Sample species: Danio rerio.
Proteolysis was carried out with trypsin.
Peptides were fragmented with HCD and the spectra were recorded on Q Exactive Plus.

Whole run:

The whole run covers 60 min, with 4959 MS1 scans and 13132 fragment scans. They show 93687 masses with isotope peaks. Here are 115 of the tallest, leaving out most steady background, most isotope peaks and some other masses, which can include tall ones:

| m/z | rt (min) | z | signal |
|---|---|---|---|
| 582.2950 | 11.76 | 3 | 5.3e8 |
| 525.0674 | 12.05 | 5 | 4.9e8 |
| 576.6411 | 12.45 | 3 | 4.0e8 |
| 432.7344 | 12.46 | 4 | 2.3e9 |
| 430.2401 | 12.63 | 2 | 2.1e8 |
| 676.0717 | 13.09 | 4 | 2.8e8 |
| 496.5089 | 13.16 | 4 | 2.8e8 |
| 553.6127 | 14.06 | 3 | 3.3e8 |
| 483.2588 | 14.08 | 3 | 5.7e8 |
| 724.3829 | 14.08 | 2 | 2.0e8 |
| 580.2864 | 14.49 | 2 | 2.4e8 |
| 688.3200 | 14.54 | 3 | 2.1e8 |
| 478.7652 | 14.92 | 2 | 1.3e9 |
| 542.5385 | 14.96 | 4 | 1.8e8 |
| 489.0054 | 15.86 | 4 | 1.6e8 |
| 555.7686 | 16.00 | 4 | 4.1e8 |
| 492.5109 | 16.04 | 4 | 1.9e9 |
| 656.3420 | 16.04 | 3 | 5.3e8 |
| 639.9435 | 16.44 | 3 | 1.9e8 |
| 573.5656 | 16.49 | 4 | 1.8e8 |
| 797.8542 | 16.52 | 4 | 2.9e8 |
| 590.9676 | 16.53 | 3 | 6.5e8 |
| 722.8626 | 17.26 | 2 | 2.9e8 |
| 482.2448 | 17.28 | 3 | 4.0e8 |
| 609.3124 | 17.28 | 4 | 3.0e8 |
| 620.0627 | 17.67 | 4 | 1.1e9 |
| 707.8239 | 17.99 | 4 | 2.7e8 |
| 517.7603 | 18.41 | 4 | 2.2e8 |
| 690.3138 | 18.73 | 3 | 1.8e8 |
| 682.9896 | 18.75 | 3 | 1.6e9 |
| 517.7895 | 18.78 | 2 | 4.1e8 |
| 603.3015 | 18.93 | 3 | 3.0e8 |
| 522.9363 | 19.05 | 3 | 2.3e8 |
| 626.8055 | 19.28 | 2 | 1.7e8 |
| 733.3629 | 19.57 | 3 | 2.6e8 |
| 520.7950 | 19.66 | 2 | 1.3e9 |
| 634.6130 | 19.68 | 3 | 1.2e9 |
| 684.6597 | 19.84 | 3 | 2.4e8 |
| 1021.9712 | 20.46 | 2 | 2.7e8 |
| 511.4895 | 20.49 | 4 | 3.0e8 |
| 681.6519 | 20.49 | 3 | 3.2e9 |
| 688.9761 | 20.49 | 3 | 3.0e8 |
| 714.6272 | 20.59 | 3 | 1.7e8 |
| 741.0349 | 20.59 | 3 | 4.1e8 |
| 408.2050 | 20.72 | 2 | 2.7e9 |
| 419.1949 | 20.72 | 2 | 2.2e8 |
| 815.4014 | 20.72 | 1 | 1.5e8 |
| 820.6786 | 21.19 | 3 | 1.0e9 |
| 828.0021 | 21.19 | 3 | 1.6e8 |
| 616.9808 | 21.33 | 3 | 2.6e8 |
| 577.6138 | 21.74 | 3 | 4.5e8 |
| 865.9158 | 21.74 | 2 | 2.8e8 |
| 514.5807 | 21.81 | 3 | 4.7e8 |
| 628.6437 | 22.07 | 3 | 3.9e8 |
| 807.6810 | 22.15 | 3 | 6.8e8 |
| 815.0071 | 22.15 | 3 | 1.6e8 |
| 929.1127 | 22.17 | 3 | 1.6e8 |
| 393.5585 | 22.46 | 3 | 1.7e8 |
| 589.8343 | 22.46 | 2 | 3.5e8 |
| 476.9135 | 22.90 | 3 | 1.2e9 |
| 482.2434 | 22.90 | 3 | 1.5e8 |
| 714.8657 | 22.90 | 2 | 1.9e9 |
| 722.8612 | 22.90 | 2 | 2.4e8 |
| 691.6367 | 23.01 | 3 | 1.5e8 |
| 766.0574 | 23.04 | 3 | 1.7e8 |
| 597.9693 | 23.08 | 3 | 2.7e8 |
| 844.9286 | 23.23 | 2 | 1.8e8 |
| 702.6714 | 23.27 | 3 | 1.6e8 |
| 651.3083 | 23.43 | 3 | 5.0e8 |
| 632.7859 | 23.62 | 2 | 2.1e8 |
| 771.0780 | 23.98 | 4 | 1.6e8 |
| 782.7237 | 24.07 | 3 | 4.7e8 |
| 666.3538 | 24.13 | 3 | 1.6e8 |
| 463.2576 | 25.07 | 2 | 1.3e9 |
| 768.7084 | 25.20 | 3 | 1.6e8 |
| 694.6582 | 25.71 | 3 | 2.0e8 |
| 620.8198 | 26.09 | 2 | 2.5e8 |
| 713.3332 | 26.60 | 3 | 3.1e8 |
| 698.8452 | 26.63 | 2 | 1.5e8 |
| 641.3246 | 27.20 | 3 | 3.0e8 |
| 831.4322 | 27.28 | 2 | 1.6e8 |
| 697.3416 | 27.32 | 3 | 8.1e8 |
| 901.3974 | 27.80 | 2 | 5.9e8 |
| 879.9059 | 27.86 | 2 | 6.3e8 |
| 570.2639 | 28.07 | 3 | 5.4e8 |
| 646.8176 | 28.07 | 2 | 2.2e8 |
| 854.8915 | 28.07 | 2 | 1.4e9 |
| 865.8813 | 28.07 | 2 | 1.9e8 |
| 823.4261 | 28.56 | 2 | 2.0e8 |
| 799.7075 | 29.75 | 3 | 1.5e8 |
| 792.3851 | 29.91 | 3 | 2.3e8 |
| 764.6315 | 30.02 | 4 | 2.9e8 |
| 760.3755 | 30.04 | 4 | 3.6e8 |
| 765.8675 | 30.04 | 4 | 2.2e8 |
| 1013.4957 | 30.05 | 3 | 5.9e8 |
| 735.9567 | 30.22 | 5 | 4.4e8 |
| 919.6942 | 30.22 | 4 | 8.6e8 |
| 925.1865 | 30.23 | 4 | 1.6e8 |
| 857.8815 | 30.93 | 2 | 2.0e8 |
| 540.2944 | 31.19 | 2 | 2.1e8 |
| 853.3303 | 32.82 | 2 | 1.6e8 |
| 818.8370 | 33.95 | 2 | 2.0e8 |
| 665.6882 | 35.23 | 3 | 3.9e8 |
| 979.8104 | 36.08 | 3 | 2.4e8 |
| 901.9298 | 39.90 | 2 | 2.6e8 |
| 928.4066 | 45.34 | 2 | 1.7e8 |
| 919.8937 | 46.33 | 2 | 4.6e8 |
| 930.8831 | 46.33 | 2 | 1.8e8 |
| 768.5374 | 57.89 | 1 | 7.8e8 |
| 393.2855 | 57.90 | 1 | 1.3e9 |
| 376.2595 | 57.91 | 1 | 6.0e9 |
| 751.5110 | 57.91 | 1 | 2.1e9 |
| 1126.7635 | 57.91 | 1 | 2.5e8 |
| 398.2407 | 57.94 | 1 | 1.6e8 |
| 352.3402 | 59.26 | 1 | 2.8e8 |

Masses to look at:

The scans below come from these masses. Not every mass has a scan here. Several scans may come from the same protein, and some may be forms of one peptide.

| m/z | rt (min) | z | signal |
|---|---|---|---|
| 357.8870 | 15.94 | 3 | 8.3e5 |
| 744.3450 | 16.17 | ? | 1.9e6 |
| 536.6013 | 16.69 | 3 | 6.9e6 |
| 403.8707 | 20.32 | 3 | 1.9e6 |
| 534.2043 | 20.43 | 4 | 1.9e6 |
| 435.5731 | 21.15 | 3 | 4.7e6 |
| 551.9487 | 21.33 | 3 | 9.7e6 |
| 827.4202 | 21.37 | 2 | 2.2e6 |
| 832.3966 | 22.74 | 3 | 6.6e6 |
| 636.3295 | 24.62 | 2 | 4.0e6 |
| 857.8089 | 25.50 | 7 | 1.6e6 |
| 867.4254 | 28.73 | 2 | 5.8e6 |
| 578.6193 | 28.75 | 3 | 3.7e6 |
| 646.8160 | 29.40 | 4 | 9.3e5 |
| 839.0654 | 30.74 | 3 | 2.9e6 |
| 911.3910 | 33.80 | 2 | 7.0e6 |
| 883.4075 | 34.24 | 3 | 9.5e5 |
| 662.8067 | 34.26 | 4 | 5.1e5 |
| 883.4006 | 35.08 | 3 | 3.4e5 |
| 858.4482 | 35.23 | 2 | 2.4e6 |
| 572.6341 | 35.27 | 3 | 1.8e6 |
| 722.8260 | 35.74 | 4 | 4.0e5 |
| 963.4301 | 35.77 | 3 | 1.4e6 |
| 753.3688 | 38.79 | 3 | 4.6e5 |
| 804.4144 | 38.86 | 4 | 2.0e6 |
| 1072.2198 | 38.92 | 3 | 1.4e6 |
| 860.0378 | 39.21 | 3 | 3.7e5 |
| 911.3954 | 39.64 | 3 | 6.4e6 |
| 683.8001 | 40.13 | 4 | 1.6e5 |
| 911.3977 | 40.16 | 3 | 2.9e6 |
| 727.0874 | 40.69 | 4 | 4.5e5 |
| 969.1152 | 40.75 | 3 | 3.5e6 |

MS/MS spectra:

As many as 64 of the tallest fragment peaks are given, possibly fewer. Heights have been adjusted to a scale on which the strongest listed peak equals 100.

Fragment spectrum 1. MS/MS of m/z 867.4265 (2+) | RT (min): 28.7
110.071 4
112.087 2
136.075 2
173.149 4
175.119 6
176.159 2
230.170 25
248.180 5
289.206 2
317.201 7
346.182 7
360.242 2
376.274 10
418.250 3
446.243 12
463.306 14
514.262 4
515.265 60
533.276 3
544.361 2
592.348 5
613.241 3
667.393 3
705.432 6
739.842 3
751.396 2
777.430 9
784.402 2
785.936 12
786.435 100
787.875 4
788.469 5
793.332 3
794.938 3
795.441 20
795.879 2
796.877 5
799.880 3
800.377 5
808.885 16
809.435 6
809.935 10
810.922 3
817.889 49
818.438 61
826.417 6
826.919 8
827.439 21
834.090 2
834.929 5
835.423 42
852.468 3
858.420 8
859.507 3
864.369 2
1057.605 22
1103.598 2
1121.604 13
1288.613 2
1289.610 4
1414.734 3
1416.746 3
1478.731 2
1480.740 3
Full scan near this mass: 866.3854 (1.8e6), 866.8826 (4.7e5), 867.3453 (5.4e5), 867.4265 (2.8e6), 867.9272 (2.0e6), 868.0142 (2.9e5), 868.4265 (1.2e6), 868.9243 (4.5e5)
Top hit: (tmt)-SES(ph)PTAM(ox)LESK(tmt)
Assignment confidence: 0.99
Other contenders: nothing close
Marked peaks: [(230.170, "cleaved tag"), (289.206, "a1"), (317.201, "b1"), (376.274, "y1"), (418.250, "a2"), (446.243, "b2"), (463.306, "y2"), (515.265, "b3-H3PO4"), (592.348, "y3"), (613.241, "b3"), (705.432, "y4"), (784.402, "b6-H3PO4"), (788.469, "y5-CH4SO"), (793.332, "b5-H2O"), (818.438, "parent-H3PO4²⁺"), (835.423, "parent-CH4SO²⁺"), (852.468, "y5"), (858.420, "parent-H2O²⁺"), (859.507, "y6-CH4SO"), (864.369, "b6-H2O"), (1057.605, "y8-CH4SO"), (1103.598, "y8-H2O"), (1121.604, "y8"), (1288.613, "y9"), (1289.610, "y9+i")]

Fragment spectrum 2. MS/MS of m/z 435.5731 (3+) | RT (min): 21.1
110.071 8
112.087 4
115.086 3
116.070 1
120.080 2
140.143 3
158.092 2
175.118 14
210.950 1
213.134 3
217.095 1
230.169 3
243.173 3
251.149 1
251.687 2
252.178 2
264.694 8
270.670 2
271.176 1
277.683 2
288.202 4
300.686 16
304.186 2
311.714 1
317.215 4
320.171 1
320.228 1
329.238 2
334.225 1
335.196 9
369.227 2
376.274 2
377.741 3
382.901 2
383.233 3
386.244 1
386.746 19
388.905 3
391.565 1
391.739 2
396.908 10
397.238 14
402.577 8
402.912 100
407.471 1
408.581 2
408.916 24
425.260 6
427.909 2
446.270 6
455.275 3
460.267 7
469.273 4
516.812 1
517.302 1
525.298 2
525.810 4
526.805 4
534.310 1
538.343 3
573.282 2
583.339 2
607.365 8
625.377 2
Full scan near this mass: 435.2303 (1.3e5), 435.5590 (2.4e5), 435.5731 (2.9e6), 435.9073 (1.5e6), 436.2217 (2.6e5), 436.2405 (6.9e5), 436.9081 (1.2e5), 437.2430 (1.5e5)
Top hit: (tmt)-VRDS(ph)LHLR
Assignment confidence: 0.99
Other contenders: nothing close
Marked peaks: [(110.071, "imm H"), (112.087, "imm R-NH3"), (158.092, "y1-NH3"), (175.118, "y1"), (213.134, "y3²⁺"), (230.169, "cleaved tag"), (243.173, "b2²⁺"), (251.149, "LH internal"), (271.176, "y2-NH3"), (288.202, "y2"), (300.686, "b3²⁺"), (304.186, "y5-H3PO4²⁺"), (329.238, "b1"), (335.196, "b4-H3PO4²⁺"), (391.739, "b5-H3PO4²⁺"), (402.912, "parent-H3PO4³⁺"), (425.260, "y3"), (460.267, "b6-H3PO4²⁺"), (516.812, "b7-H3PO4²⁺"), (538.343, "y4"), (583.339, "b3-NH3"), (607.365, "y5-H3PO4")]

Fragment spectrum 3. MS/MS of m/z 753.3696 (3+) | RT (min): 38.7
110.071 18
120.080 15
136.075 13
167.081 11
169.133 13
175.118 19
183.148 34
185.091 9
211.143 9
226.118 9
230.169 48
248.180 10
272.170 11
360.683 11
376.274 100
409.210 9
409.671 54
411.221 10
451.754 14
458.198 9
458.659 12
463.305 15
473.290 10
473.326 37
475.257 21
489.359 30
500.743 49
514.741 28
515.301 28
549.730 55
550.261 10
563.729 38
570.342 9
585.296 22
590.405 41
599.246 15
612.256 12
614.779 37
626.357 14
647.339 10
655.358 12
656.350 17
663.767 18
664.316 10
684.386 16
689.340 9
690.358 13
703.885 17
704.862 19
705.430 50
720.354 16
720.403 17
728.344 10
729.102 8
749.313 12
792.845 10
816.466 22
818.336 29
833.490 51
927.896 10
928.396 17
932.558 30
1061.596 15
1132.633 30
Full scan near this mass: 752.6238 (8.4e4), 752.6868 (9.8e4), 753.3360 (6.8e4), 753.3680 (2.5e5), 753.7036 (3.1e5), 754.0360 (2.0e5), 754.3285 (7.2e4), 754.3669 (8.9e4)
Top hit: (tmt)-S(ph)SQHS(ph)PIAEVQDTIK(tmt)
Assignment confidence: 0.65
Other contenders: (tmt)-SS(ph)QHS(ph)PIAEVQDTIK(tmt) (confidence 0.35)
The fragments leave the site open.
Marked peaks (best match): [(110.071, "imm H"), (183.148, "PI-CO internal"), (211.143, "PI internal"), (230.169, "cleaved tag"), (376.274, "y1"), (409.671, "b5-H3PO4²⁺"), (411.221, "PIAE internal"), (458.198, "b6-H3PO4²⁺"), (458.659, "b5²⁺"), (489.359, "y2"), (514.741, "b7-H3PO4²⁺"), (550.261, "b8-H3PO4²⁺"), (563.729, "b7²⁺"), (590.405, "y3"), (599.246, "b8²⁺"), (612.256, "b3"), (614.779, "b9-H3PO4²⁺"), (663.767, "b9²⁺"), (664.316, "b10-H3PO4²⁺"), (705.430, "y4"), (728.344, "b11-H3PO4²⁺"), (749.313, "b4"), (816.466, "y5-NH3"), (818.336, "b5-H3PO4"), (833.490, "y5"), (932.558, "y6"), (1061.596, "y7"), (1132.633, "y8")]

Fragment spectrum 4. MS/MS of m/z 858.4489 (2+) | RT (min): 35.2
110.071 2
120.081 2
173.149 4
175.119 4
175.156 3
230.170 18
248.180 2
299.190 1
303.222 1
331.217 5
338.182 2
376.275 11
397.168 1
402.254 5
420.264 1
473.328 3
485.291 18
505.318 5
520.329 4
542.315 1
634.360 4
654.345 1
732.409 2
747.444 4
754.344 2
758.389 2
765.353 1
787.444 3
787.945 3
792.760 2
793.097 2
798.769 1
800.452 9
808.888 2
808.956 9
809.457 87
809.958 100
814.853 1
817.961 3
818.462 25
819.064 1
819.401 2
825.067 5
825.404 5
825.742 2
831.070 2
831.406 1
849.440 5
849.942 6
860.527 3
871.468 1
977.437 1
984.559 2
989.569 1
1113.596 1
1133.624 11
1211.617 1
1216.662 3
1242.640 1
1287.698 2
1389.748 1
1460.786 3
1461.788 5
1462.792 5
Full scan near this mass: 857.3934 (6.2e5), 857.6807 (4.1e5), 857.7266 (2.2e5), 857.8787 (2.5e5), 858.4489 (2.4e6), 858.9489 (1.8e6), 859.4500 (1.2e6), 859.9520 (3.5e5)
Top hit: (tmt)-TAT(ph)GSEILEEK(tmt)
Assignment confidence: 0.98
Other contenders: nothing close
Marked peaks: [(230.170, "cleaved tag"), (303.222, "a1"), (331.217, "b1"), (376.275, "y1"), (402.254, "b2"), (485.291, "b3-H3PO4"), (505.318, "y2"), (542.315, "b4-H3PO4"), (634.360, "y3"), (747.444, "y4"), (758.389, "b6-H3PO4"), (809.457, "parent-H3PO4²⁺"), (809.958, "parent-H3PO4²⁺+i"), (849.440, "parent-H2O²⁺"), (849.942, "parent-H2O²⁺+i"), (860.527, "y5"), (871.468, "b7-H3PO4"), (984.559, "b8-H3PO4"), (989.569, "y6"), (1113.596, "b9-H3PO4"), (1133.624, "y8"), (1216.662, "y9-H3PO4"), (1242.640, "b10-H3PO4"), (1287.698, "y10-H3PO4")]

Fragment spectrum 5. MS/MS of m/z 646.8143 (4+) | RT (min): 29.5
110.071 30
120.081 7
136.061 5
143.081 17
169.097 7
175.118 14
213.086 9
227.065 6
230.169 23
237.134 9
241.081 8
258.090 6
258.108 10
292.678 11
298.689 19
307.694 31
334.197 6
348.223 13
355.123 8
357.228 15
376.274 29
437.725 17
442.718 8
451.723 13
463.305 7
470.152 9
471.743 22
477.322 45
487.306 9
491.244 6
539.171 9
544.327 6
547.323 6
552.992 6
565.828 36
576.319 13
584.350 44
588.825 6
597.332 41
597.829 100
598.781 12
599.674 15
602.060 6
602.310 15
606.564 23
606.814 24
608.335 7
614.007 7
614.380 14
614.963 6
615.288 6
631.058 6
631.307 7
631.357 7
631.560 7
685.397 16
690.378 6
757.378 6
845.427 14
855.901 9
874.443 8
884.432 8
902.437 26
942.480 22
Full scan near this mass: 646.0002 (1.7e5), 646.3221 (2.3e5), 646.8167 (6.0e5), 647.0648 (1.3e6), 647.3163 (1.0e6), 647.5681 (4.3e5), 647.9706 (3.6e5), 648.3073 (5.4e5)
Top hit: (ac)-M(ox)DNDS(ph)INEK(tmt)TLQDVHTK(tmt)
Assignment confidence: 0.55
Other contenders: (ac)-M(ox)DNDSINEK(tmt)T(ph)LQDVHTK(tmt) (confidence 0.35)
The fragments leave the site open.
Marked peaks (best match): [(110.071, "imm H"), (230.169, "cleaved tag"), (241.081, "b2-CH4SO"), (298.689, "y3-H2O²⁺"), (307.694, "y3²⁺"), (348.223, "y4-H2O²⁺"), (355.123, "b3-CH4SO"), (357.228, "y4²⁺"), (376.274, "y1"), (470.152, "b4-CH4SO"), (477.322, "y2"), (552.992, "y10³⁺"), (614.380, "y3")]

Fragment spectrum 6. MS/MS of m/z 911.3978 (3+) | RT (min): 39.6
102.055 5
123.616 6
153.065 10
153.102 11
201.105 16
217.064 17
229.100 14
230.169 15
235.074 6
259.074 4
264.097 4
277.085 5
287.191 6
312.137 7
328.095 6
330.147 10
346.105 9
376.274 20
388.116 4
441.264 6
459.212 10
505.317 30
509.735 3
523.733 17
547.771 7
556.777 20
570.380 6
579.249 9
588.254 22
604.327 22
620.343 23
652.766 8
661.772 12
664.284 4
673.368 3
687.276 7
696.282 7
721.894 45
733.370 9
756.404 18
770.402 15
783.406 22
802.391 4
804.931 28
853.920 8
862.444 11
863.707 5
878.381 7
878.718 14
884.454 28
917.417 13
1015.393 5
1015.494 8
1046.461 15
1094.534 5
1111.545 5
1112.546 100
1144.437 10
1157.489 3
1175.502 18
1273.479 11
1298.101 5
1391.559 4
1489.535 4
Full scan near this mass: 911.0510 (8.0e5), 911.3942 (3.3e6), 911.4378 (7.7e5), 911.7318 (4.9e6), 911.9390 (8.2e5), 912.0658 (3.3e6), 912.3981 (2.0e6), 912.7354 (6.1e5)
Top hit: (tmt)-GPGYES(ph)DEEM(ox)SLPMTYDEK(tmt)
Assignment confidence: 0.99
Other contenders: nothing close
Marked peaks: [(102.055, "imm E"), (201.105, "PM-CO internal"), (217.064, "M(ox)S-H2O internal"), (229.100, "PM internal"), (230.169, "cleaved tag"), (235.074, "M(ox)S internal"), (259.074, "EM(ox)-H2O internal"), (277.085, "EM(ox) internal"), (287.191, "b1"), (312.137, "PMT-H2O internal"), (330.147, "PMT internal"), (376.274, "y1"), (441.264, "b3"), (505.317, "y2"), (547.771, "y7-H2O²⁺"), (556.777, "y7²⁺"), (604.327, "b4"), (620.343, "y3"), (733.370, "b5"), (783.406, "y4"), (802.391, "b6-H3PO4"), (884.454, "y5"), (917.417, "b7-H3PO4"), (1015.393, "b7"), (1015.494, "y6"), (1046.461, "b8-H3PO4"), (1094.534, "y7-H2O"), (1112.546, "y7"), (1144.437, "b8"), (1175.502, "b9-H3PO4"), (1273.479, "b9"), (1489.535, "b11-H2O")]

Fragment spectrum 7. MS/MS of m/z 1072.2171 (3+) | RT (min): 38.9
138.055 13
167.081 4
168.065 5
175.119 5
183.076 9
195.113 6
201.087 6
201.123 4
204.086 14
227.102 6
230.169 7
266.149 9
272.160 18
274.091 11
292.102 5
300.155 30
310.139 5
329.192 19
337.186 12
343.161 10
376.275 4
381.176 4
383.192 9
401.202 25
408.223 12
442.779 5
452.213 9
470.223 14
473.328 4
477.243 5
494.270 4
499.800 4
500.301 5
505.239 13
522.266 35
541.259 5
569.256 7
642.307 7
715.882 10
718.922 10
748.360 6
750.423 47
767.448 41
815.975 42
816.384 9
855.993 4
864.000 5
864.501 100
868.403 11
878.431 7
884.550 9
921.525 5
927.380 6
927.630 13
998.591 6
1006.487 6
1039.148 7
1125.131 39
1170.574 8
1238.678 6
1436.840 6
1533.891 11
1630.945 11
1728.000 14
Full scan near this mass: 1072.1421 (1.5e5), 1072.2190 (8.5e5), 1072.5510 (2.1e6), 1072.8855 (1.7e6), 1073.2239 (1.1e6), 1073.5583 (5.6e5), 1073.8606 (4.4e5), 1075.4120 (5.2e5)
Top hit: (ac)-SAVTSAT(ph)PEPPAAANPPPPEVINPTK(tmt)PGR
Assignment confidence: 0.70
Other contenders: (ac)-SAVTS(ph)ATPEPPAAANPPPPEVINPTK(tmt)PGR (confidence 0.30)
The fragments leave the site open.
Marked peaks (best match): [(175.119, "y1"), (183.076, "b2-H2O"), (195.113, "PP internal"), (201.087, "b2"), (201.123, "VT internal"), (227.102, "PE internal"), (230.169, "cleaved tag"), (266.149, "PPA internal"), (272.160, "a3"), (300.155, "b3"), (329.192, "y3"), (337.186, "PPAA internal"), (383.192, "b4-H2O"), (401.202, "b4"), (408.223, "PPAAA internal"), (442.779, "y6²⁺"), (470.223, "b5-H2O"), (499.800, "y7²⁺"), (500.301, "y7²⁺+i"), (522.266, "PPAAAN internal"), (541.259, "b6-H2O"), (642.307, "b7-H3PO4"), (718.922, "y11²⁺"), (767.448, "y12²⁺"), (815.975, "y13²⁺"), (855.993, "y14-NH3²⁺"), (864.501, "y14²⁺"), (868.403, "b9-H3PO4"), (884.550, "y6"), (921.525, "y15²⁺"), (998.591, "y7"), (1125.131, "y20²⁺"), (1436.840, "y11"), (1533.891, "y12"), (1630.945, "y13"), (1728.000, "y14")]

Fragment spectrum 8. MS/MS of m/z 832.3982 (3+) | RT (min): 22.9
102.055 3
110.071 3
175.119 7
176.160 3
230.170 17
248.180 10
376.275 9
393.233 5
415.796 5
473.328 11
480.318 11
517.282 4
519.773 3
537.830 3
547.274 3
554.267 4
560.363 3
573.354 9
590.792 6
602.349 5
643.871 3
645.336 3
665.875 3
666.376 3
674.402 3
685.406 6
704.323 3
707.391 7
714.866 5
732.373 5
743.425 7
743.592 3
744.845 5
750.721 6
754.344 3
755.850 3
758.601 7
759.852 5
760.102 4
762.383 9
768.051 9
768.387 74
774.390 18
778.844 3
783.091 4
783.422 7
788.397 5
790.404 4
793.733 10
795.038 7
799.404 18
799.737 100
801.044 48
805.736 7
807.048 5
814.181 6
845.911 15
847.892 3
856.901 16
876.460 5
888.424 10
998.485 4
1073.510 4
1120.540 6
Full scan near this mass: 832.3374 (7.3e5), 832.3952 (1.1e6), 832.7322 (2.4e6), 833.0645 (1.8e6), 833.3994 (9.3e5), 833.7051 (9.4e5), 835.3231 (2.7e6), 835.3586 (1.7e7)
Top hit: none found

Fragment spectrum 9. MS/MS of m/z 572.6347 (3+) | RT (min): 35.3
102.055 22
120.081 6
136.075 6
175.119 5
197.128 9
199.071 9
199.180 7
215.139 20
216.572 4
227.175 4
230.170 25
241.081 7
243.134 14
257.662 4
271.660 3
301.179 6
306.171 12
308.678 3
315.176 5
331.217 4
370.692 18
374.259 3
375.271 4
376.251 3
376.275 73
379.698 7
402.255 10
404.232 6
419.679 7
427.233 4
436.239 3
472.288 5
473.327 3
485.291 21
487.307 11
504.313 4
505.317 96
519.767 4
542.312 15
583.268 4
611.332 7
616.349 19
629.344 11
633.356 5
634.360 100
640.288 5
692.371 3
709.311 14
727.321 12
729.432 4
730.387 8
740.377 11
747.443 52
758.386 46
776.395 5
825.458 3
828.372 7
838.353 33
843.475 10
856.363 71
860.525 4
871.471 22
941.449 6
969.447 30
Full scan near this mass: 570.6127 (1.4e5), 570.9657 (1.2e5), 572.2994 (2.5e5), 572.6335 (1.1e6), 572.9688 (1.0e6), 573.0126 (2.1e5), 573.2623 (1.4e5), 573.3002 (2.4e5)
The same neutral mass as scan 4, in a different charge state and at about the same time. Shared peaks include scan 4's b1, b2, y1, y2, y3, y4 and y5.
Top hit: (tmt)-TAT(ph)GSEILEEK(tmt)
Assignment confidence: 0.99
Other contenders: nothing close
Marked peaks: [(102.055, "imm E"), (199.180, "IL-CO internal"), (215.139, "EI-CO internal"), (227.175, "IL internal"), (230.170, "cleaved tag"), (243.134, "EI internal"), (308.678, "y3-H2O²⁺"), (331.217, "b1"), (374.259, "a2"), (376.275, "y1"), (402.255, "b2"), (485.291, "b3-H3PO4"), (487.307, "y2-H2O"), (505.317, "y2"), (542.312, "b4-H3PO4"), (583.268, "b3"), (616.349, "y3-H2O"), (629.344, "b5-H3PO4"), (634.360, "y3"), (640.288, "b4"), (709.311, "b5-H2O"), (727.321, "b5"), (729.432, "y4-H2O"), (747.443, "y4"), (758.386, "b6-H3PO4"), (828.372, "a6"), (838.353, "b6-H2O"), (856.363, "b6"), (860.525, "y5"), (871.471, "b7-H3PO4"), (941.449, "a7"), (969.447, "b7")]

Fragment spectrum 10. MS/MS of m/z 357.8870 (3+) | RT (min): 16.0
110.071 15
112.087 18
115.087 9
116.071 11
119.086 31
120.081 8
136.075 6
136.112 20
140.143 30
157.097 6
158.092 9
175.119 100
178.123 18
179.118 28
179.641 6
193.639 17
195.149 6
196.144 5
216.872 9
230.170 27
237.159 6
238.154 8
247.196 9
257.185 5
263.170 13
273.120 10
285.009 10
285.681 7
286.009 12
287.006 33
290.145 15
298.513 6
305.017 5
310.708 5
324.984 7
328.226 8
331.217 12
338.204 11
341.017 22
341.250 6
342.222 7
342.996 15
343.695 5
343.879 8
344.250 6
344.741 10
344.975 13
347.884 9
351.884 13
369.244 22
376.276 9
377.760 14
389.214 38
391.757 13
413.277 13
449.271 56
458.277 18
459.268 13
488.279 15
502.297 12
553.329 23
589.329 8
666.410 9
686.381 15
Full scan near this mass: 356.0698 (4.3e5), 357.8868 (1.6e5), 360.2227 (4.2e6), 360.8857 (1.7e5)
Top hit: (tmt)-RPSLVDR
Assignment confidence: 0.99
Other contenders: nothing close
Marked peaks: [(112.087, "imm R-NH3"), (158.092, "y1-NH3"), (175.119, "y1"), (193.639, "b1²⁺"), (230.170, "cleaved tag"), (273.120, "y2-NH3"), (285.681, "b3²⁺"), (290.145, "y2"), (342.222, "b4²⁺"), (343.695, "y6²⁺"), (351.884, "parent-H2O³⁺"), (389.214, "y3"), (391.757, "b5²⁺"), (449.271, "b6²⁺"), (502.297, "y4"), (553.329, "b3-NH3"), (589.329, "y5"), (666.410, "b4-NH3"), (686.381, "y6")]

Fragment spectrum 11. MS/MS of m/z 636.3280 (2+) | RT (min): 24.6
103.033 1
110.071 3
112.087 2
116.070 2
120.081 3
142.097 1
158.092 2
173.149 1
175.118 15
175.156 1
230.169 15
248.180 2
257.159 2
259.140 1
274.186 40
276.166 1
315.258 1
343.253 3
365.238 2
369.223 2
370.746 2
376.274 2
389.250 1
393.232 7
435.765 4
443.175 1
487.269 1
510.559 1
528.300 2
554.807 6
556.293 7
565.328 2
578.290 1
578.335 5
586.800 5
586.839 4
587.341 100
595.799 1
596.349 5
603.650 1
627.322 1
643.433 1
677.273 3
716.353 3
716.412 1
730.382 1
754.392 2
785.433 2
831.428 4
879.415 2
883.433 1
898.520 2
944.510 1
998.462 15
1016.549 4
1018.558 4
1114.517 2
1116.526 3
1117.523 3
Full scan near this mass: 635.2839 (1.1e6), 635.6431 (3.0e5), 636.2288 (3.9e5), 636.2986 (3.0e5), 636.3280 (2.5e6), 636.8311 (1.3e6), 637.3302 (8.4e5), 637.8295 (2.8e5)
Top hit: (tmt)-YYPTEDVR
Assignment confidence: 0.99
Other contenders: nothing close
Marked peaks: [(112.087, "imm R-NH3"), (158.092, "y1-NH3"), (175.118, "y1"), (230.169, "cleaved tag"), (257.159, "y2-NH3"), (274.186, "y2"), (365.238, "a1"), (393.232, "b1"), (443.175, "PTED internal"), (528.300, "a2"), (556.293, "b2"), (627.322, "parent-H2O²⁺"), (716.353, "y6"), (754.392, "b4"), (879.415, "y7"), (883.433, "b5"), (998.462, "b6")]

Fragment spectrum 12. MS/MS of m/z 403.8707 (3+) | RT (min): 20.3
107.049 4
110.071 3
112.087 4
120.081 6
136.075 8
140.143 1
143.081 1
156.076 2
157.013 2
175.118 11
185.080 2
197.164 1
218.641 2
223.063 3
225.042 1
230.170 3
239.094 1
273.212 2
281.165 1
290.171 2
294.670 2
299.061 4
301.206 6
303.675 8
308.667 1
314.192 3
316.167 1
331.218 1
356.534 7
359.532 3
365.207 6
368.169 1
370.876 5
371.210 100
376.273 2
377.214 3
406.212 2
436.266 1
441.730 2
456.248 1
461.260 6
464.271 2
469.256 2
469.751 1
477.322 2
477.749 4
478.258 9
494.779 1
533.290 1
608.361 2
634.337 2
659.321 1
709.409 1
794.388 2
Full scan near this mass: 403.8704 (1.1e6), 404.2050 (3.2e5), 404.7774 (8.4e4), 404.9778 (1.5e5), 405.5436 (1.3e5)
Top hit: (tmt)-AYS(ph)TFRR
Assignment confidence: 0.80
Other contenders: (tmt)-AYST(ph)FRR (confidence 0.15)
The fragments leave the site open.
Marked peaks (best match): [(112.087, "imm R-NH3"), (120.081, "imm F"), (136.075, "imm Y"), (175.118, "y1"), (230.170, "cleaved tag"), (273.212, "a1"), (281.165, "y4-H2O²⁺"), (290.171, "y4²⁺"), (301.206, "b1"), (314.192, "y2-NH3"), (331.218, "y2"), (371.210, "parent-H3PO4³⁺"), (406.212, "y6-H3PO4²⁺"), (461.260, "y3-NH3"), (464.271, "b2"), (469.256, "b6-H3PO4²⁺"), (533.290, "b3-H3PO4"), (634.337, "b4-H3PO4")]

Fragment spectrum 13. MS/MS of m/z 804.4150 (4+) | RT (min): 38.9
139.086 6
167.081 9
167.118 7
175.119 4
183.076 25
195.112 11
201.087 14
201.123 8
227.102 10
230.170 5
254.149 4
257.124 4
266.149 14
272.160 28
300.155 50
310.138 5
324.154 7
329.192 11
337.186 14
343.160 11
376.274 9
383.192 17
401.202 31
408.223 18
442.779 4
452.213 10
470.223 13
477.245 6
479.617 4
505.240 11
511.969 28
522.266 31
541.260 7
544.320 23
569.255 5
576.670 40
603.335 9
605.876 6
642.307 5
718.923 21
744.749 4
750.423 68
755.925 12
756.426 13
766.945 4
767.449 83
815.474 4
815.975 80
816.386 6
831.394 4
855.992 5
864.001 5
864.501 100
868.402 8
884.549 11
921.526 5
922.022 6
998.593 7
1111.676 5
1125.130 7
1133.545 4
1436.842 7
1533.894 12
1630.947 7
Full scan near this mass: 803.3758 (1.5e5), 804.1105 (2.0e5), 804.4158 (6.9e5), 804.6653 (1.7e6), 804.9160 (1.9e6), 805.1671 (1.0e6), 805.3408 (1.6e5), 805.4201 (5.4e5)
Top hit: (ac)-SAVTSAT(ph)PEPPAAANPPPPEVINPTK(tmt)PGR
Assignment confidence: 0.70
Other contenders: (ac)-SAVTS(ph)ATPEPPAAANPPPPEVINPTK(tmt)PGR (confidence 0.25)
The fragments leave the site open.
Marked peaks (best match): [(167.118, "PP-CO internal"), (175.119, "y1"), (183.076, "b2-H2O"), (195.112, "PP internal"), (201.087, "b2"), (201.123, "VT internal"), (227.102, "PE internal"), (230.170, "cleaved tag"), (257.124, "AAN internal"), (266.149, "PPA internal"), (272.160, "a3"), (300.155, "b3"), (324.154, "PEP internal"), (329.192, "y3"), (337.186, "PPAA internal"), (383.192, "b4-H2O"), (401.202, "b4"), (408.223, "PPAAA internal"), (442.779, "y6²⁺"), (470.223, "b5-H2O"), (479.617, "y11³⁺"), (511.969, "y12³⁺"), (522.266, "PPAAAN internal"), (541.260, "b6-H2O"), (544.320, "y13³⁺"), (576.670, "y14³⁺"), (605.876, "y9²⁺"), (642.307, "b7-H3PO4"), (718.923, "y11²⁺"), (750.423, "y20³⁺"), (767.449, "y12²⁺"), (815.975, "y13²⁺"), (855.992, "y14-NH3²⁺"), (864.501, "y14²⁺"), (868.402, "b9-H3PO4"), (884.549, "y6"), (921.526, "y15²⁺"), (922.022, "y15²⁺+i"), (998.593, "y7"), (1111.676, "y8"), (1125.130, "y20²⁺"), (1133.545, "b12-H3PO4"), (1436.842, "y11"), (1533.894, "y12"), (1630.947, "y13")]

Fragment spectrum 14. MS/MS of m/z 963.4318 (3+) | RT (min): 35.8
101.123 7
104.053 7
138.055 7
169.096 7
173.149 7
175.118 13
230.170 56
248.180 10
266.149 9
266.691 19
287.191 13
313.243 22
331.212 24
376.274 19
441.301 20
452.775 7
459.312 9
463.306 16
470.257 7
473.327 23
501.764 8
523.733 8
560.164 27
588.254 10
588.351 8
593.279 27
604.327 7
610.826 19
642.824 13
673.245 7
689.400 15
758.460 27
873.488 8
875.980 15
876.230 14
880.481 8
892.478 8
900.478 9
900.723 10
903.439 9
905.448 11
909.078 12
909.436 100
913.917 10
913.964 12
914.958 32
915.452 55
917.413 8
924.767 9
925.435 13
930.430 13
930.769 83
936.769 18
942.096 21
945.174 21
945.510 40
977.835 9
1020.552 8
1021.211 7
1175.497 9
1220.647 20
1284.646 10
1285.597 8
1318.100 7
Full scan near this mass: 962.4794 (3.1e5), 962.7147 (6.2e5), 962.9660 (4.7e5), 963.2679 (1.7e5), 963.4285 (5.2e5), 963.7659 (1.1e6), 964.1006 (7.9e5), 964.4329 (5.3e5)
Top hit: (tmt)-GPGYES(ph)DEEMSLPM(ox)TYDEK(tmt)R
Assignment confidence: 0.90
Other contenders: nothing close
Marked peaks: [(104.053, "imm M"), (175.118, "y1"), (230.170, "cleaved tag"), (266.691, "y2²⁺"), (287.191, "b1"), (331.212, "y3²⁺"), (470.257, "y5²⁺"), (604.327, "b4"), (610.826, "y8-CH4SO²⁺"), (642.824, "y8²⁺"), (917.413, "b7-H3PO4"), (930.769, "parent-H3PO4³⁺"), (942.096, "parent-CH4SO³⁺"), (1175.497, "b9-H3PO4"), (1220.647, "y8-CH4SO"), (1284.646, "y8")]

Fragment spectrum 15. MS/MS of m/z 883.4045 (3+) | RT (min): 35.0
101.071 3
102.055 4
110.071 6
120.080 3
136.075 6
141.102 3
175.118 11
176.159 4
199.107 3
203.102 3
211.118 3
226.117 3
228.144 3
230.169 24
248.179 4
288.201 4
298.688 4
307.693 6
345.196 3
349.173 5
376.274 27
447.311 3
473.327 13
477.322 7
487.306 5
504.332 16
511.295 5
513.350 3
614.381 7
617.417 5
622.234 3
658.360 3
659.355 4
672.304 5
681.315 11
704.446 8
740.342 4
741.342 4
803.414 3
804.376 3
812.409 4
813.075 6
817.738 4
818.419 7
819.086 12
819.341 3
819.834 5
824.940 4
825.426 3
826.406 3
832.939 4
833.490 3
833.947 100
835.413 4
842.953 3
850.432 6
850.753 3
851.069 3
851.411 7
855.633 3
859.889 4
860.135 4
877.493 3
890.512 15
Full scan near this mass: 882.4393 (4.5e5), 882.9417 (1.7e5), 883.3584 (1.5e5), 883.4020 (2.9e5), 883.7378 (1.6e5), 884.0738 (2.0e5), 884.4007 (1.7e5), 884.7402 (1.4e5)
Top hit: (ac)-MDNDS(ph)INEK(tmt)T(ph)LQDVHTK(tmt)
Assignment confidence: 0.60
Other contenders: nothing close
Marked peaks: [(101.071, "imm Q"), (102.055, "imm E"), (110.071, "imm H"), (230.169, "cleaved tag"), (298.688, "y3-H2O²⁺"), (307.693, "y3²⁺"), (376.274, "y1"), (477.322, "y2"), (614.381, "y3"), (850.753, "parent-H3PO4³⁺")]

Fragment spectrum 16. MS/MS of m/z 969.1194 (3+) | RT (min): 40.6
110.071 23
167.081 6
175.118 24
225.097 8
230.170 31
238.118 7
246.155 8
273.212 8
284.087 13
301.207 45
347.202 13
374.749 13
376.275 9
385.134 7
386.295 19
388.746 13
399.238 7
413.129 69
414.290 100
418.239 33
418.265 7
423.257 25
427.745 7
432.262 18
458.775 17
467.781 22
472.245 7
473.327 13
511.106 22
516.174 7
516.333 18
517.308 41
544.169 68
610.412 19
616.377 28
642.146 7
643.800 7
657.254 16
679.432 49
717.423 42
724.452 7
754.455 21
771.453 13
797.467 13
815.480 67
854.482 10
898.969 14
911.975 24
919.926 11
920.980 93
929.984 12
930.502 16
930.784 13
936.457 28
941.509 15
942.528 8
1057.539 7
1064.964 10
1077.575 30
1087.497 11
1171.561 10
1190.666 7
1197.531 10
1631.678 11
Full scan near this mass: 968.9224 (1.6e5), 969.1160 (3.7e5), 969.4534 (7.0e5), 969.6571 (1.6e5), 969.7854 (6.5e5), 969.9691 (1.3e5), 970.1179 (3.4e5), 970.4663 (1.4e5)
Top hit: (tmt)-AIPVS(ph)PSALEDDDDDDSHTVVATAR
Assignment confidence: 0.99
Other contenders: nothing close
Marked peaks: [(110.071, "imm H"), (175.118, "y1"), (225.097, "SH internal"), (230.170, "cleaved tag"), (246.155, "y2"), (273.212, "a1"), (301.207, "b1"), (347.202, "y3"), (386.295, "a2"), (414.290, "b2"), (418.239, "y4"), (427.745, "y8²⁺"), (517.308, "y5"), (610.412, "b4"), (616.377, "y6"), (643.800, "y12²⁺"), (679.432, "b5-H3PO4"), (717.423, "y7"), (854.482, "y8"), (936.457, "parent-H3PO4³⁺"), (941.509, "y9"), (1064.964, "y20²⁺"), (1171.561, "y11"), (1197.531, "y23-H3PO4²⁺"), (1631.678, "y15")]

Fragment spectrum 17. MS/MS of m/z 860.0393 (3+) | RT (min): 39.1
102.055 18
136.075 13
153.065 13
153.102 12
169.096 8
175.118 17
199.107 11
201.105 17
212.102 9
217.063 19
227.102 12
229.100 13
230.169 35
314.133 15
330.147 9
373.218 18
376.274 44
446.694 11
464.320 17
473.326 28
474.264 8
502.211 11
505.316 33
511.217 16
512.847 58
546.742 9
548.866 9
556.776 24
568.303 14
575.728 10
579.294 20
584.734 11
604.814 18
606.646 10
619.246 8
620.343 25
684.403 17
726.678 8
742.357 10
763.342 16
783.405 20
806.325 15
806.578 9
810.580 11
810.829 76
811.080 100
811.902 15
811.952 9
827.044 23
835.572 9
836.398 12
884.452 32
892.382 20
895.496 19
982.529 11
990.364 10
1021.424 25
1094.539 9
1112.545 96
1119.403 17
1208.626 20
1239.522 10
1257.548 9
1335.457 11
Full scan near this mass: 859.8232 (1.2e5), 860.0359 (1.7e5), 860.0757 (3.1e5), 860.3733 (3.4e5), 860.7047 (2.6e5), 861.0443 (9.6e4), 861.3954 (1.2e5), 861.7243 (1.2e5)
Relative to scan 6, this peptide measures about 154.08 Da lighter. The peaks in common include that scan's y1, y2, y3, y4, y5, y7 and y7²⁺. Shifted by that mass: that scan's b5 to 579.294 (b3 here), b8 to 990.364 (b6 here), b9 to 1119.403 (b7 here).
Top hit: (tmt)-GYES(ph)DEEM(ox)SLPMTYDEK(tmt)
Assignment confidence: 0.99
Other contenders: nothing close
Marked peaks: [(102.055, "imm E"), (136.075, "imm Y"), (230.169, "cleaved tag"), (330.147, "PMT internal"), (376.274, "y1"), (505.316, "y2"), (556.776, "y7²⁺"), (579.294, "b3"), (620.343, "y3"), (763.342, "b5-H3PO4"), (783.405, "y4"), (884.452, "y5"), (892.382, "b6-H3PO4"), (990.364, "b6"), (1021.424, "b7-H3PO4"), (1094.539, "y7-H2O"), (1112.545, "y7"), (1119.403, "b7"), (1335.457, "b9-H2O")]

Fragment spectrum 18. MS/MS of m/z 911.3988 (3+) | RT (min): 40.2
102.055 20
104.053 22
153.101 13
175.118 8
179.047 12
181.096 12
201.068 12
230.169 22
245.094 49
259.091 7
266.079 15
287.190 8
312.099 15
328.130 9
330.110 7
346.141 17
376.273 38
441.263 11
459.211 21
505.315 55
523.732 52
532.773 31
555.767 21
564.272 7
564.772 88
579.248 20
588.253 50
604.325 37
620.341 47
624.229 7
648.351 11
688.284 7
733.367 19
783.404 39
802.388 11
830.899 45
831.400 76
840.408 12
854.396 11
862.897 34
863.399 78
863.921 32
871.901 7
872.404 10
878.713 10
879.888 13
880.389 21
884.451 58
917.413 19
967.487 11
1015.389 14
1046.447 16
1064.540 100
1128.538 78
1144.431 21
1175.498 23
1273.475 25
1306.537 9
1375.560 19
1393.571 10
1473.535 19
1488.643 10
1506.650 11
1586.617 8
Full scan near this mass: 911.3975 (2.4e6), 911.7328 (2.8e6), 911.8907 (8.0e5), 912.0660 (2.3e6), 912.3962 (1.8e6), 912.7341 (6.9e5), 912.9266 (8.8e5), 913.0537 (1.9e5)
Same precursor as scan 6. A modification may sit on another residue here, which would move the fragments between the two sites. The peaks in common include scan 6's b7, b8, b9, y1, y2, y3, y4 and y5.
Top hit: (tmt)-GPGYES(ph)DEEMSLPM(ox)TYDEK(tmt)
Assignment confidence: 0.99
Other contenders: nothing close
Marked peaks: [(102.055, "imm E"), (104.053, "imm M"), (230.169, "cleaved tag"), (245.094, "PM(ox) internal"), (259.091, "EE internal"), (287.190, "b1"), (328.130, "PM(ox)T-H2O internal"), (346.141, "PM(ox)T internal"), (376.273, "y1"), (441.263, "b3"), (505.315, "y2"), (532.773, "y7-CH4SO²⁺"), (555.767, "y7-H2O²⁺"), (564.772, "y7²⁺"), (604.325, "b4"), (620.341, "y3"), (624.229, "PM(ox)TYD internal"), (733.367, "b5"), (783.404, "y4"), (802.388, "b6-H3PO4"), (884.451, "y5"), (917.413, "b7-H3PO4"), (967.487, "y6-CH4SO"), (1015.389, "b7"), (1046.447, "b8-H3PO4"), (1064.540, "y7-CH4SO"), (1128.538, "y7"), (1144.431, "b8"), (1175.498, "b9-H3PO4"), (1273.475, "b9"), (1306.537, "b10-H3PO4"), (1393.571, "b11-H3PO4"), (1473.535, "b11-H2O"), (1506.650, "b12-H3PO4"), (1586.617, "b12-H2O")]

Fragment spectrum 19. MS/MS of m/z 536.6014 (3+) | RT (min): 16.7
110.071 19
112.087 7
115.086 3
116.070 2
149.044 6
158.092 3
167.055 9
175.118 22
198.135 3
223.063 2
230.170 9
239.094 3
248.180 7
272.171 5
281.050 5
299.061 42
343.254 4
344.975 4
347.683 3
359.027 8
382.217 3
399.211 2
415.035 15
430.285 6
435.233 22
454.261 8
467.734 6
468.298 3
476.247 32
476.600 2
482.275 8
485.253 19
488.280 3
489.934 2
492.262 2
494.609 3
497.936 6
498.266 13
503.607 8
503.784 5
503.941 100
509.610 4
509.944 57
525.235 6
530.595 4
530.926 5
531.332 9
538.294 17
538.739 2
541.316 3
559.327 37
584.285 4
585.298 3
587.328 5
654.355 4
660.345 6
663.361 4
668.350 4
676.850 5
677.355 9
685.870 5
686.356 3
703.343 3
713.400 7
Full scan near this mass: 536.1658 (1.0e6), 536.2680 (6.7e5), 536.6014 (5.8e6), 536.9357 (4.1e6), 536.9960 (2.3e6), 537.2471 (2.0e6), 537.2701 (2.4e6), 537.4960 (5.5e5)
Top hit: (tmt)-LSEPGHRS(ph)PYR
Assignment confidence: 0.99
Other contenders: nothing close
Marked peaks: [(110.071, "imm H"), (112.087, "imm R-NH3"), (158.092, "y1-NH3"), (175.118, "y1"), (230.170, "cleaved tag"), (343.254, "b1"), (399.211, "y6-H3PO4²⁺"), (430.285, "b2"), (435.233, "y3"), (476.247, "y8-H3PO4²⁺"), (503.784, "b7²⁺"), (503.941, "parent-H3PO4³⁺"), (525.235, "y8²⁺"), (530.595, "parent-H2O³⁺"), (530.926, "parent-NH3³⁺"), (531.332, "a3"), (538.294, "b8-H3PO4²⁺"), (541.316, "b3-H2O"), (559.327, "b3"), (584.285, "y10-H3PO4²⁺"), (668.350, "b10-H3PO4²⁺"), (713.400, "b5")]

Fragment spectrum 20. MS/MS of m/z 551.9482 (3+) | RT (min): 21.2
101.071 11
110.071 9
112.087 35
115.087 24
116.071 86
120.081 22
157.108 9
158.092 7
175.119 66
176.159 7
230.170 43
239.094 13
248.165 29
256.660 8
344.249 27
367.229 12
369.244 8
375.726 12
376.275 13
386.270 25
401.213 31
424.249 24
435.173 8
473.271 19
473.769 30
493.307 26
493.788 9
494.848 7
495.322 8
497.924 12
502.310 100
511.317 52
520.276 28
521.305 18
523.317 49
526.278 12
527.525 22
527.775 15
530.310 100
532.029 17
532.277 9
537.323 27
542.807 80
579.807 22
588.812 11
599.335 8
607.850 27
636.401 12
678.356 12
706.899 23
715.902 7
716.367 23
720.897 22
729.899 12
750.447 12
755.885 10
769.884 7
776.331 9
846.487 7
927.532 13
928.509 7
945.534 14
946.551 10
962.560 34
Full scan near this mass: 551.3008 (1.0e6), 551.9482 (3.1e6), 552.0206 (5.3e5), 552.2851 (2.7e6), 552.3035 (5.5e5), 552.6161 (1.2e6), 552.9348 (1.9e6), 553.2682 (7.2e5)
Top hit: (tmt)-HGVLNQPRT(ph)PEP
Assignment confidence: 0.99
Other contenders: nothing close
Marked peaks: [(101.071, "imm Q"), (110.071, "imm H"), (112.087, "imm R-NH3"), (116.071, "y1"), (230.170, "cleaved tag"), (367.229, "b1"), (375.726, "b5²⁺"), (424.249, "b2"), (435.173, "PRT(ph) internal"), (495.322, "a3"), (523.317, "b3"), (607.850, "b9-H3PO4²⁺"), (636.401, "b4"), (678.356, "y6-H3PO4"), (720.897, "b11-H3PO4²⁺"), (750.447, "b5"), (769.884, "b11²⁺"), (776.331, "y6")]

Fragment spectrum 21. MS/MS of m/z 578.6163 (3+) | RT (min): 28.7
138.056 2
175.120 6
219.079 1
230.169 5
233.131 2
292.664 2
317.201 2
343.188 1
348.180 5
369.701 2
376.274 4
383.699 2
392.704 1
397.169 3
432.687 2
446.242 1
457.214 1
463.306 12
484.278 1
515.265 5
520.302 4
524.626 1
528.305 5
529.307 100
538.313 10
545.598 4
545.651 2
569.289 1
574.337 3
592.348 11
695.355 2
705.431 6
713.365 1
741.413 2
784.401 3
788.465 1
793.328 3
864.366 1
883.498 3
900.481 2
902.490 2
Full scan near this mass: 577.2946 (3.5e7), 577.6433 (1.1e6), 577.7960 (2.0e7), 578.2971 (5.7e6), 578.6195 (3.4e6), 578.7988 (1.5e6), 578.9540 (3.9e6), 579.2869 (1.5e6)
Same neutral mass as scan 1, in a different charge state and at about the same time. The peaks in common include scan 1's b1, b2, y1, y2, y3 and y4.
Top hit: (tmt)-SES(ph)PTAM(ox)LESK(tmt)
Assignment confidence: 0.90
Other contenders: nothing close
Marked peaks: [(230.169, "cleaved tag"), (317.201, "b1"), (376.274, "y1"), (446.242, "b2"), (463.306, "y2"), (515.265, "b3-H3PO4"), (574.337, "y3-H2O"), (592.348, "y3"), (705.431, "y4"), (713.365, "b5-H3PO4"), (784.401, "b6-H3PO4"), (788.465, "y5-CH4SO"), (793.328, "b5-H2O"), (864.366, "b6-H2O")]

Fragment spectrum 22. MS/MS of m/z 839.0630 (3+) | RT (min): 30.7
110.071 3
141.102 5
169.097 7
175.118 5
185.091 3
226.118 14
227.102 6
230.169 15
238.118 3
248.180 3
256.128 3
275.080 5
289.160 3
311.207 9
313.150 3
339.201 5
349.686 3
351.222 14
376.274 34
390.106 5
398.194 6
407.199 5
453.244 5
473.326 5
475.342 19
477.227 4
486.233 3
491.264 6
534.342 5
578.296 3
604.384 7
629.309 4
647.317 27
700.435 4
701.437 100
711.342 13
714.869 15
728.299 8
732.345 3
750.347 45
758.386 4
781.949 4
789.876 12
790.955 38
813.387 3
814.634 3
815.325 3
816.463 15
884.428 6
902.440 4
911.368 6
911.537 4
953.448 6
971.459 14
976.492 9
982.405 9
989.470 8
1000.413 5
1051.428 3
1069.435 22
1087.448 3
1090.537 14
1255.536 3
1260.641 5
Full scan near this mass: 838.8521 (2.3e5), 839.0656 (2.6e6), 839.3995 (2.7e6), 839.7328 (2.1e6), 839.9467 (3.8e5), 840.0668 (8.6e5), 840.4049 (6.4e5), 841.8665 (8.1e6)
Top hit: (tmt)-SSSSS(ph)PSASPAGLNC(cam)DPEVK(tmt)
Assignment confidence: 0.98
Other contenders: nothing close
Marked peaks: [(141.102, "PA-CO internal"), (169.097, "PA internal"), (185.091, "PS internal"), (226.118, "PAG internal"), (227.102, "PE internal"), (230.169, "cleaved tag"), (238.118, "PSA-H2O internal"), (256.128, "PSA internal"), (275.080, "NC(cam) internal"), (313.150, "SPAG internal"), (339.201, "PAGL internal"), (351.222, "y4²⁺"), (376.274, "y1"), (390.106, "NC(cam)D internal"), (453.244, "PAGLN internal"), (475.342, "y2"), (491.264, "b3"), (578.296, "b4"), (604.384, "y3"), (647.317, "b5-H3PO4"), (701.437, "y4"), (714.869, "y11²⁺"), (758.386, "y12²⁺"), (816.463, "y5"), (902.440, "b8-H3PO4"), (911.368, "b7-H2O"), (976.492, "y6"), (982.405, "b8-H2O"), (989.470, "b9-H3PO4"), (1000.413, "b8"), (1069.435, "b9-H2O"), (1087.448, "b9"), (1090.537, "y7"), (1255.536, "b11"), (1260.641, "y9")]

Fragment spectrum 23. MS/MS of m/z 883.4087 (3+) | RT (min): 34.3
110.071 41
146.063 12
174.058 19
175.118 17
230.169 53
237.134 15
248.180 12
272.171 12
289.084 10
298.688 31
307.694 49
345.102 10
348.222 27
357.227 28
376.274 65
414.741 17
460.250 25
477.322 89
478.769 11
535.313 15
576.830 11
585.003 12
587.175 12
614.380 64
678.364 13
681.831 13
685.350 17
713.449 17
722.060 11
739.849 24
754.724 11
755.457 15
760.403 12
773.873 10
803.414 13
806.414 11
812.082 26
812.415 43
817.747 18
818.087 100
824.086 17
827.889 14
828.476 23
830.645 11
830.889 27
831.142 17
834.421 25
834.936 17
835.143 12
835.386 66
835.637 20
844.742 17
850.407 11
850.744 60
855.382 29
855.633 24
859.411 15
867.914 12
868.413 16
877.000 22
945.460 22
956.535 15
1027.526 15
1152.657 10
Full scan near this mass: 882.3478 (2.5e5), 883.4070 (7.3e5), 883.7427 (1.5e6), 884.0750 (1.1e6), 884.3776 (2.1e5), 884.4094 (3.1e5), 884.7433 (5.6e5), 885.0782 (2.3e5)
Top hit: (ac)-MDNDS(ph)INEK(tmt)T(ph)LQDVHTK(tmt)
Assignment confidence: 0.99
Other contenders: nothing close
Marked peaks: [(110.071, "imm H"), (146.063, "a1"), (174.058, "b1"), (230.169, "cleaved tag"), (237.134, "VH internal"), (289.084, "b2"), (298.688, "y3-H2O²⁺"), (307.694, "y3²⁺"), (345.102, "DND internal"), (348.222, "y4-H2O²⁺"), (357.227, "y4²⁺"), (376.274, "y1"), (414.741, "y5²⁺"), (477.322, "y2"), (478.769, "y6²⁺"), (535.313, "y7²⁺"), (576.830, "y8-H3PO4²⁺"), (587.175, "b5-H3PO4"), (614.380, "y3"), (713.449, "y4"), (755.457, "y9-H3PO4²⁺"), (828.476, "y5"), (850.744, "parent-H3PO4³⁺"), (877.000, "y11-H3PO4²⁺"), (956.535, "y6"), (1152.657, "y8-H3PO4")]

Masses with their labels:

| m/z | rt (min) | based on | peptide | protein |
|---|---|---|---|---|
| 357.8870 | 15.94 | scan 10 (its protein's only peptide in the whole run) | (tmt)-RPSLVDR | smg8 (rests on one peptide) |
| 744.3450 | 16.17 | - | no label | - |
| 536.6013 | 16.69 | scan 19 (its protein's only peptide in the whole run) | (tmt)-LSEPGHRS(ph)PYR | mbd5 (rests on one peptide) |
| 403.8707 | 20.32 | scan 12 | (tmt)-AYS(ph)TFRR (site uncertain) | itpr2 |
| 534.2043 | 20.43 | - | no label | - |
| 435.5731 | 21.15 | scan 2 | (tmt)-VRDS(ph)LHLR | itpr2 |
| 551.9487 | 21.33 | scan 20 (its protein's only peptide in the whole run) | (tmt)-HGVLNQPRT(ph)PEP | Cell adhesion molecule CEACAM6-like isoform X1 (A0AC58HJ08) (rests on one peptide) |
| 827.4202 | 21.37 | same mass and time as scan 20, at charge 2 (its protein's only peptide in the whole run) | (tmt)-HGVLNQPRT(ph)PEP | Cell adhesion molecule CEACAM6-like isoform X1 (A0AC58HJ08) (rests on one peptide) |
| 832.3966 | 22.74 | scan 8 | no label | - |
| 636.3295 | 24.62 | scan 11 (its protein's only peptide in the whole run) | (tmt)-YYPTEDVR | rpl6 (rests on one peptide) |
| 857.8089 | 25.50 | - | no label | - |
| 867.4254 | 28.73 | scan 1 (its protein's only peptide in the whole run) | (tmt)-SES(ph)PTAM(ox)LESK(tmt) | brd3b (rests on one peptide) |
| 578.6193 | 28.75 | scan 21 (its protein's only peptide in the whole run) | (tmt)-SES(ph)PTAM(ox)LESK(tmt) | brd3b (rests on one peptide) |
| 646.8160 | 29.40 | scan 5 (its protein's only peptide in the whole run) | (ac)-M(ox)DNDS(ph)INEK(tmt)TLQDVHTK(tmt) (site uncertain) | cav1 (rests on one peptide) |
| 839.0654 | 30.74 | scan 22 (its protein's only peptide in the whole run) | (tmt)-SSSSS(ph)PSASPAGLNC(cam)DPEVK(tmt) | atf7ip (rests on one peptide) |
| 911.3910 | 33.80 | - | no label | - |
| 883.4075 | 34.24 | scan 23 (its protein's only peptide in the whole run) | (ac)-MDNDS(ph)INEK(tmt)T(ph)LQDVHTK(tmt) | cav1 (rests on one peptide) |
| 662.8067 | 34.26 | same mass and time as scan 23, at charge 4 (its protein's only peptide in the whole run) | (ac)-MDNDS(ph)INEK(tmt)T(ph)LQDVHTK(tmt) | cav1 (rests on one peptide) |
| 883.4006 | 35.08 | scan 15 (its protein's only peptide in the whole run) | (ac)-MDNDS(ph)INEK(tmt)T(ph)LQDVHTK(tmt) (uncertain) | cav1, if the peptide is right (rests on one peptide) |
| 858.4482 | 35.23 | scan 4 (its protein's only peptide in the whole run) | (tmt)-TAT(ph)GSEILEEK(tmt) | vps13c (rests on one peptide) |
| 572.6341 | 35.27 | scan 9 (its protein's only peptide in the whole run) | (tmt)-TAT(ph)GSEILEEK(tmt) | vps13c (rests on one peptide) |
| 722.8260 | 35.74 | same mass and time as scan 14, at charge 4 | (tmt)-GPGYES(ph)DEEMSLPM(ox)TYDEK(tmt)R | brd3a |
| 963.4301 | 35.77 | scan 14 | (tmt)-GPGYES(ph)DEEMSLPM(ox)TYDEK(tmt)R | brd3a |
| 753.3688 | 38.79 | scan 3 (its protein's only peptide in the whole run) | (tmt)-S(ph)SQHS(ph)PIAEVQDTIK(tmt) (site uncertain) | nrip1b (rests on one peptide) |
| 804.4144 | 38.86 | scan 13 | (ac)-SAVTSAT(ph)PEPPAAANPPPPEVINPTK(tmt)PGR (site uncertain) | brd3a |
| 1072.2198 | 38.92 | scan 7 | (ac)-SAVTSAT(ph)PEPPAAANPPPPEVINPTK(tmt)PGR (site uncertain) | brd3a |
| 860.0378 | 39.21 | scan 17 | (tmt)-GYES(ph)DEEM(ox)SLPMTYDEK(tmt) | brd3a |
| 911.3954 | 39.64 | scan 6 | (tmt)-GPGYES(ph)DEEM(ox)SLPMTYDEK(tmt) | brd3a |
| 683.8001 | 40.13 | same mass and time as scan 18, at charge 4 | (tmt)-GPGYES(ph)DEEMSLPM(ox)TYDEK(tmt) | brd3a |
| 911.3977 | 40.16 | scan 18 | (tmt)-GPGYES(ph)DEEMSLPM(ox)TYDEK(tmt) | brd3a |
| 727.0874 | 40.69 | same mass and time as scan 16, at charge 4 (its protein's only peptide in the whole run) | (tmt)-AIPVS(ph)PSALEDDDDDDSHTVVATAR | tjp1a (rests on one peptide) |
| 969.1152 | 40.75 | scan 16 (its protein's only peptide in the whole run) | (tmt)-AIPVS(ph)PSALEDDDDDDSHTVVATAR | tjp1a (rests on one peptide) |

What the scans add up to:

- Scans 2 and 12: 2 peptides of Inositol 1,4,5-trisphosphate receptor (itpr2, A0A8M9PQQ3). These scans cover residues 1831-1838 and 1855-1861 of its 2665 residues.
- Scans 6, 7, 13, 14, 17 and 18: 4 peptides of Bromodomain-containing protein 3a isoform X1 (brd3a, A0AC58I827). These scans cover residues 2-30 and 562-581 of its 683 residues.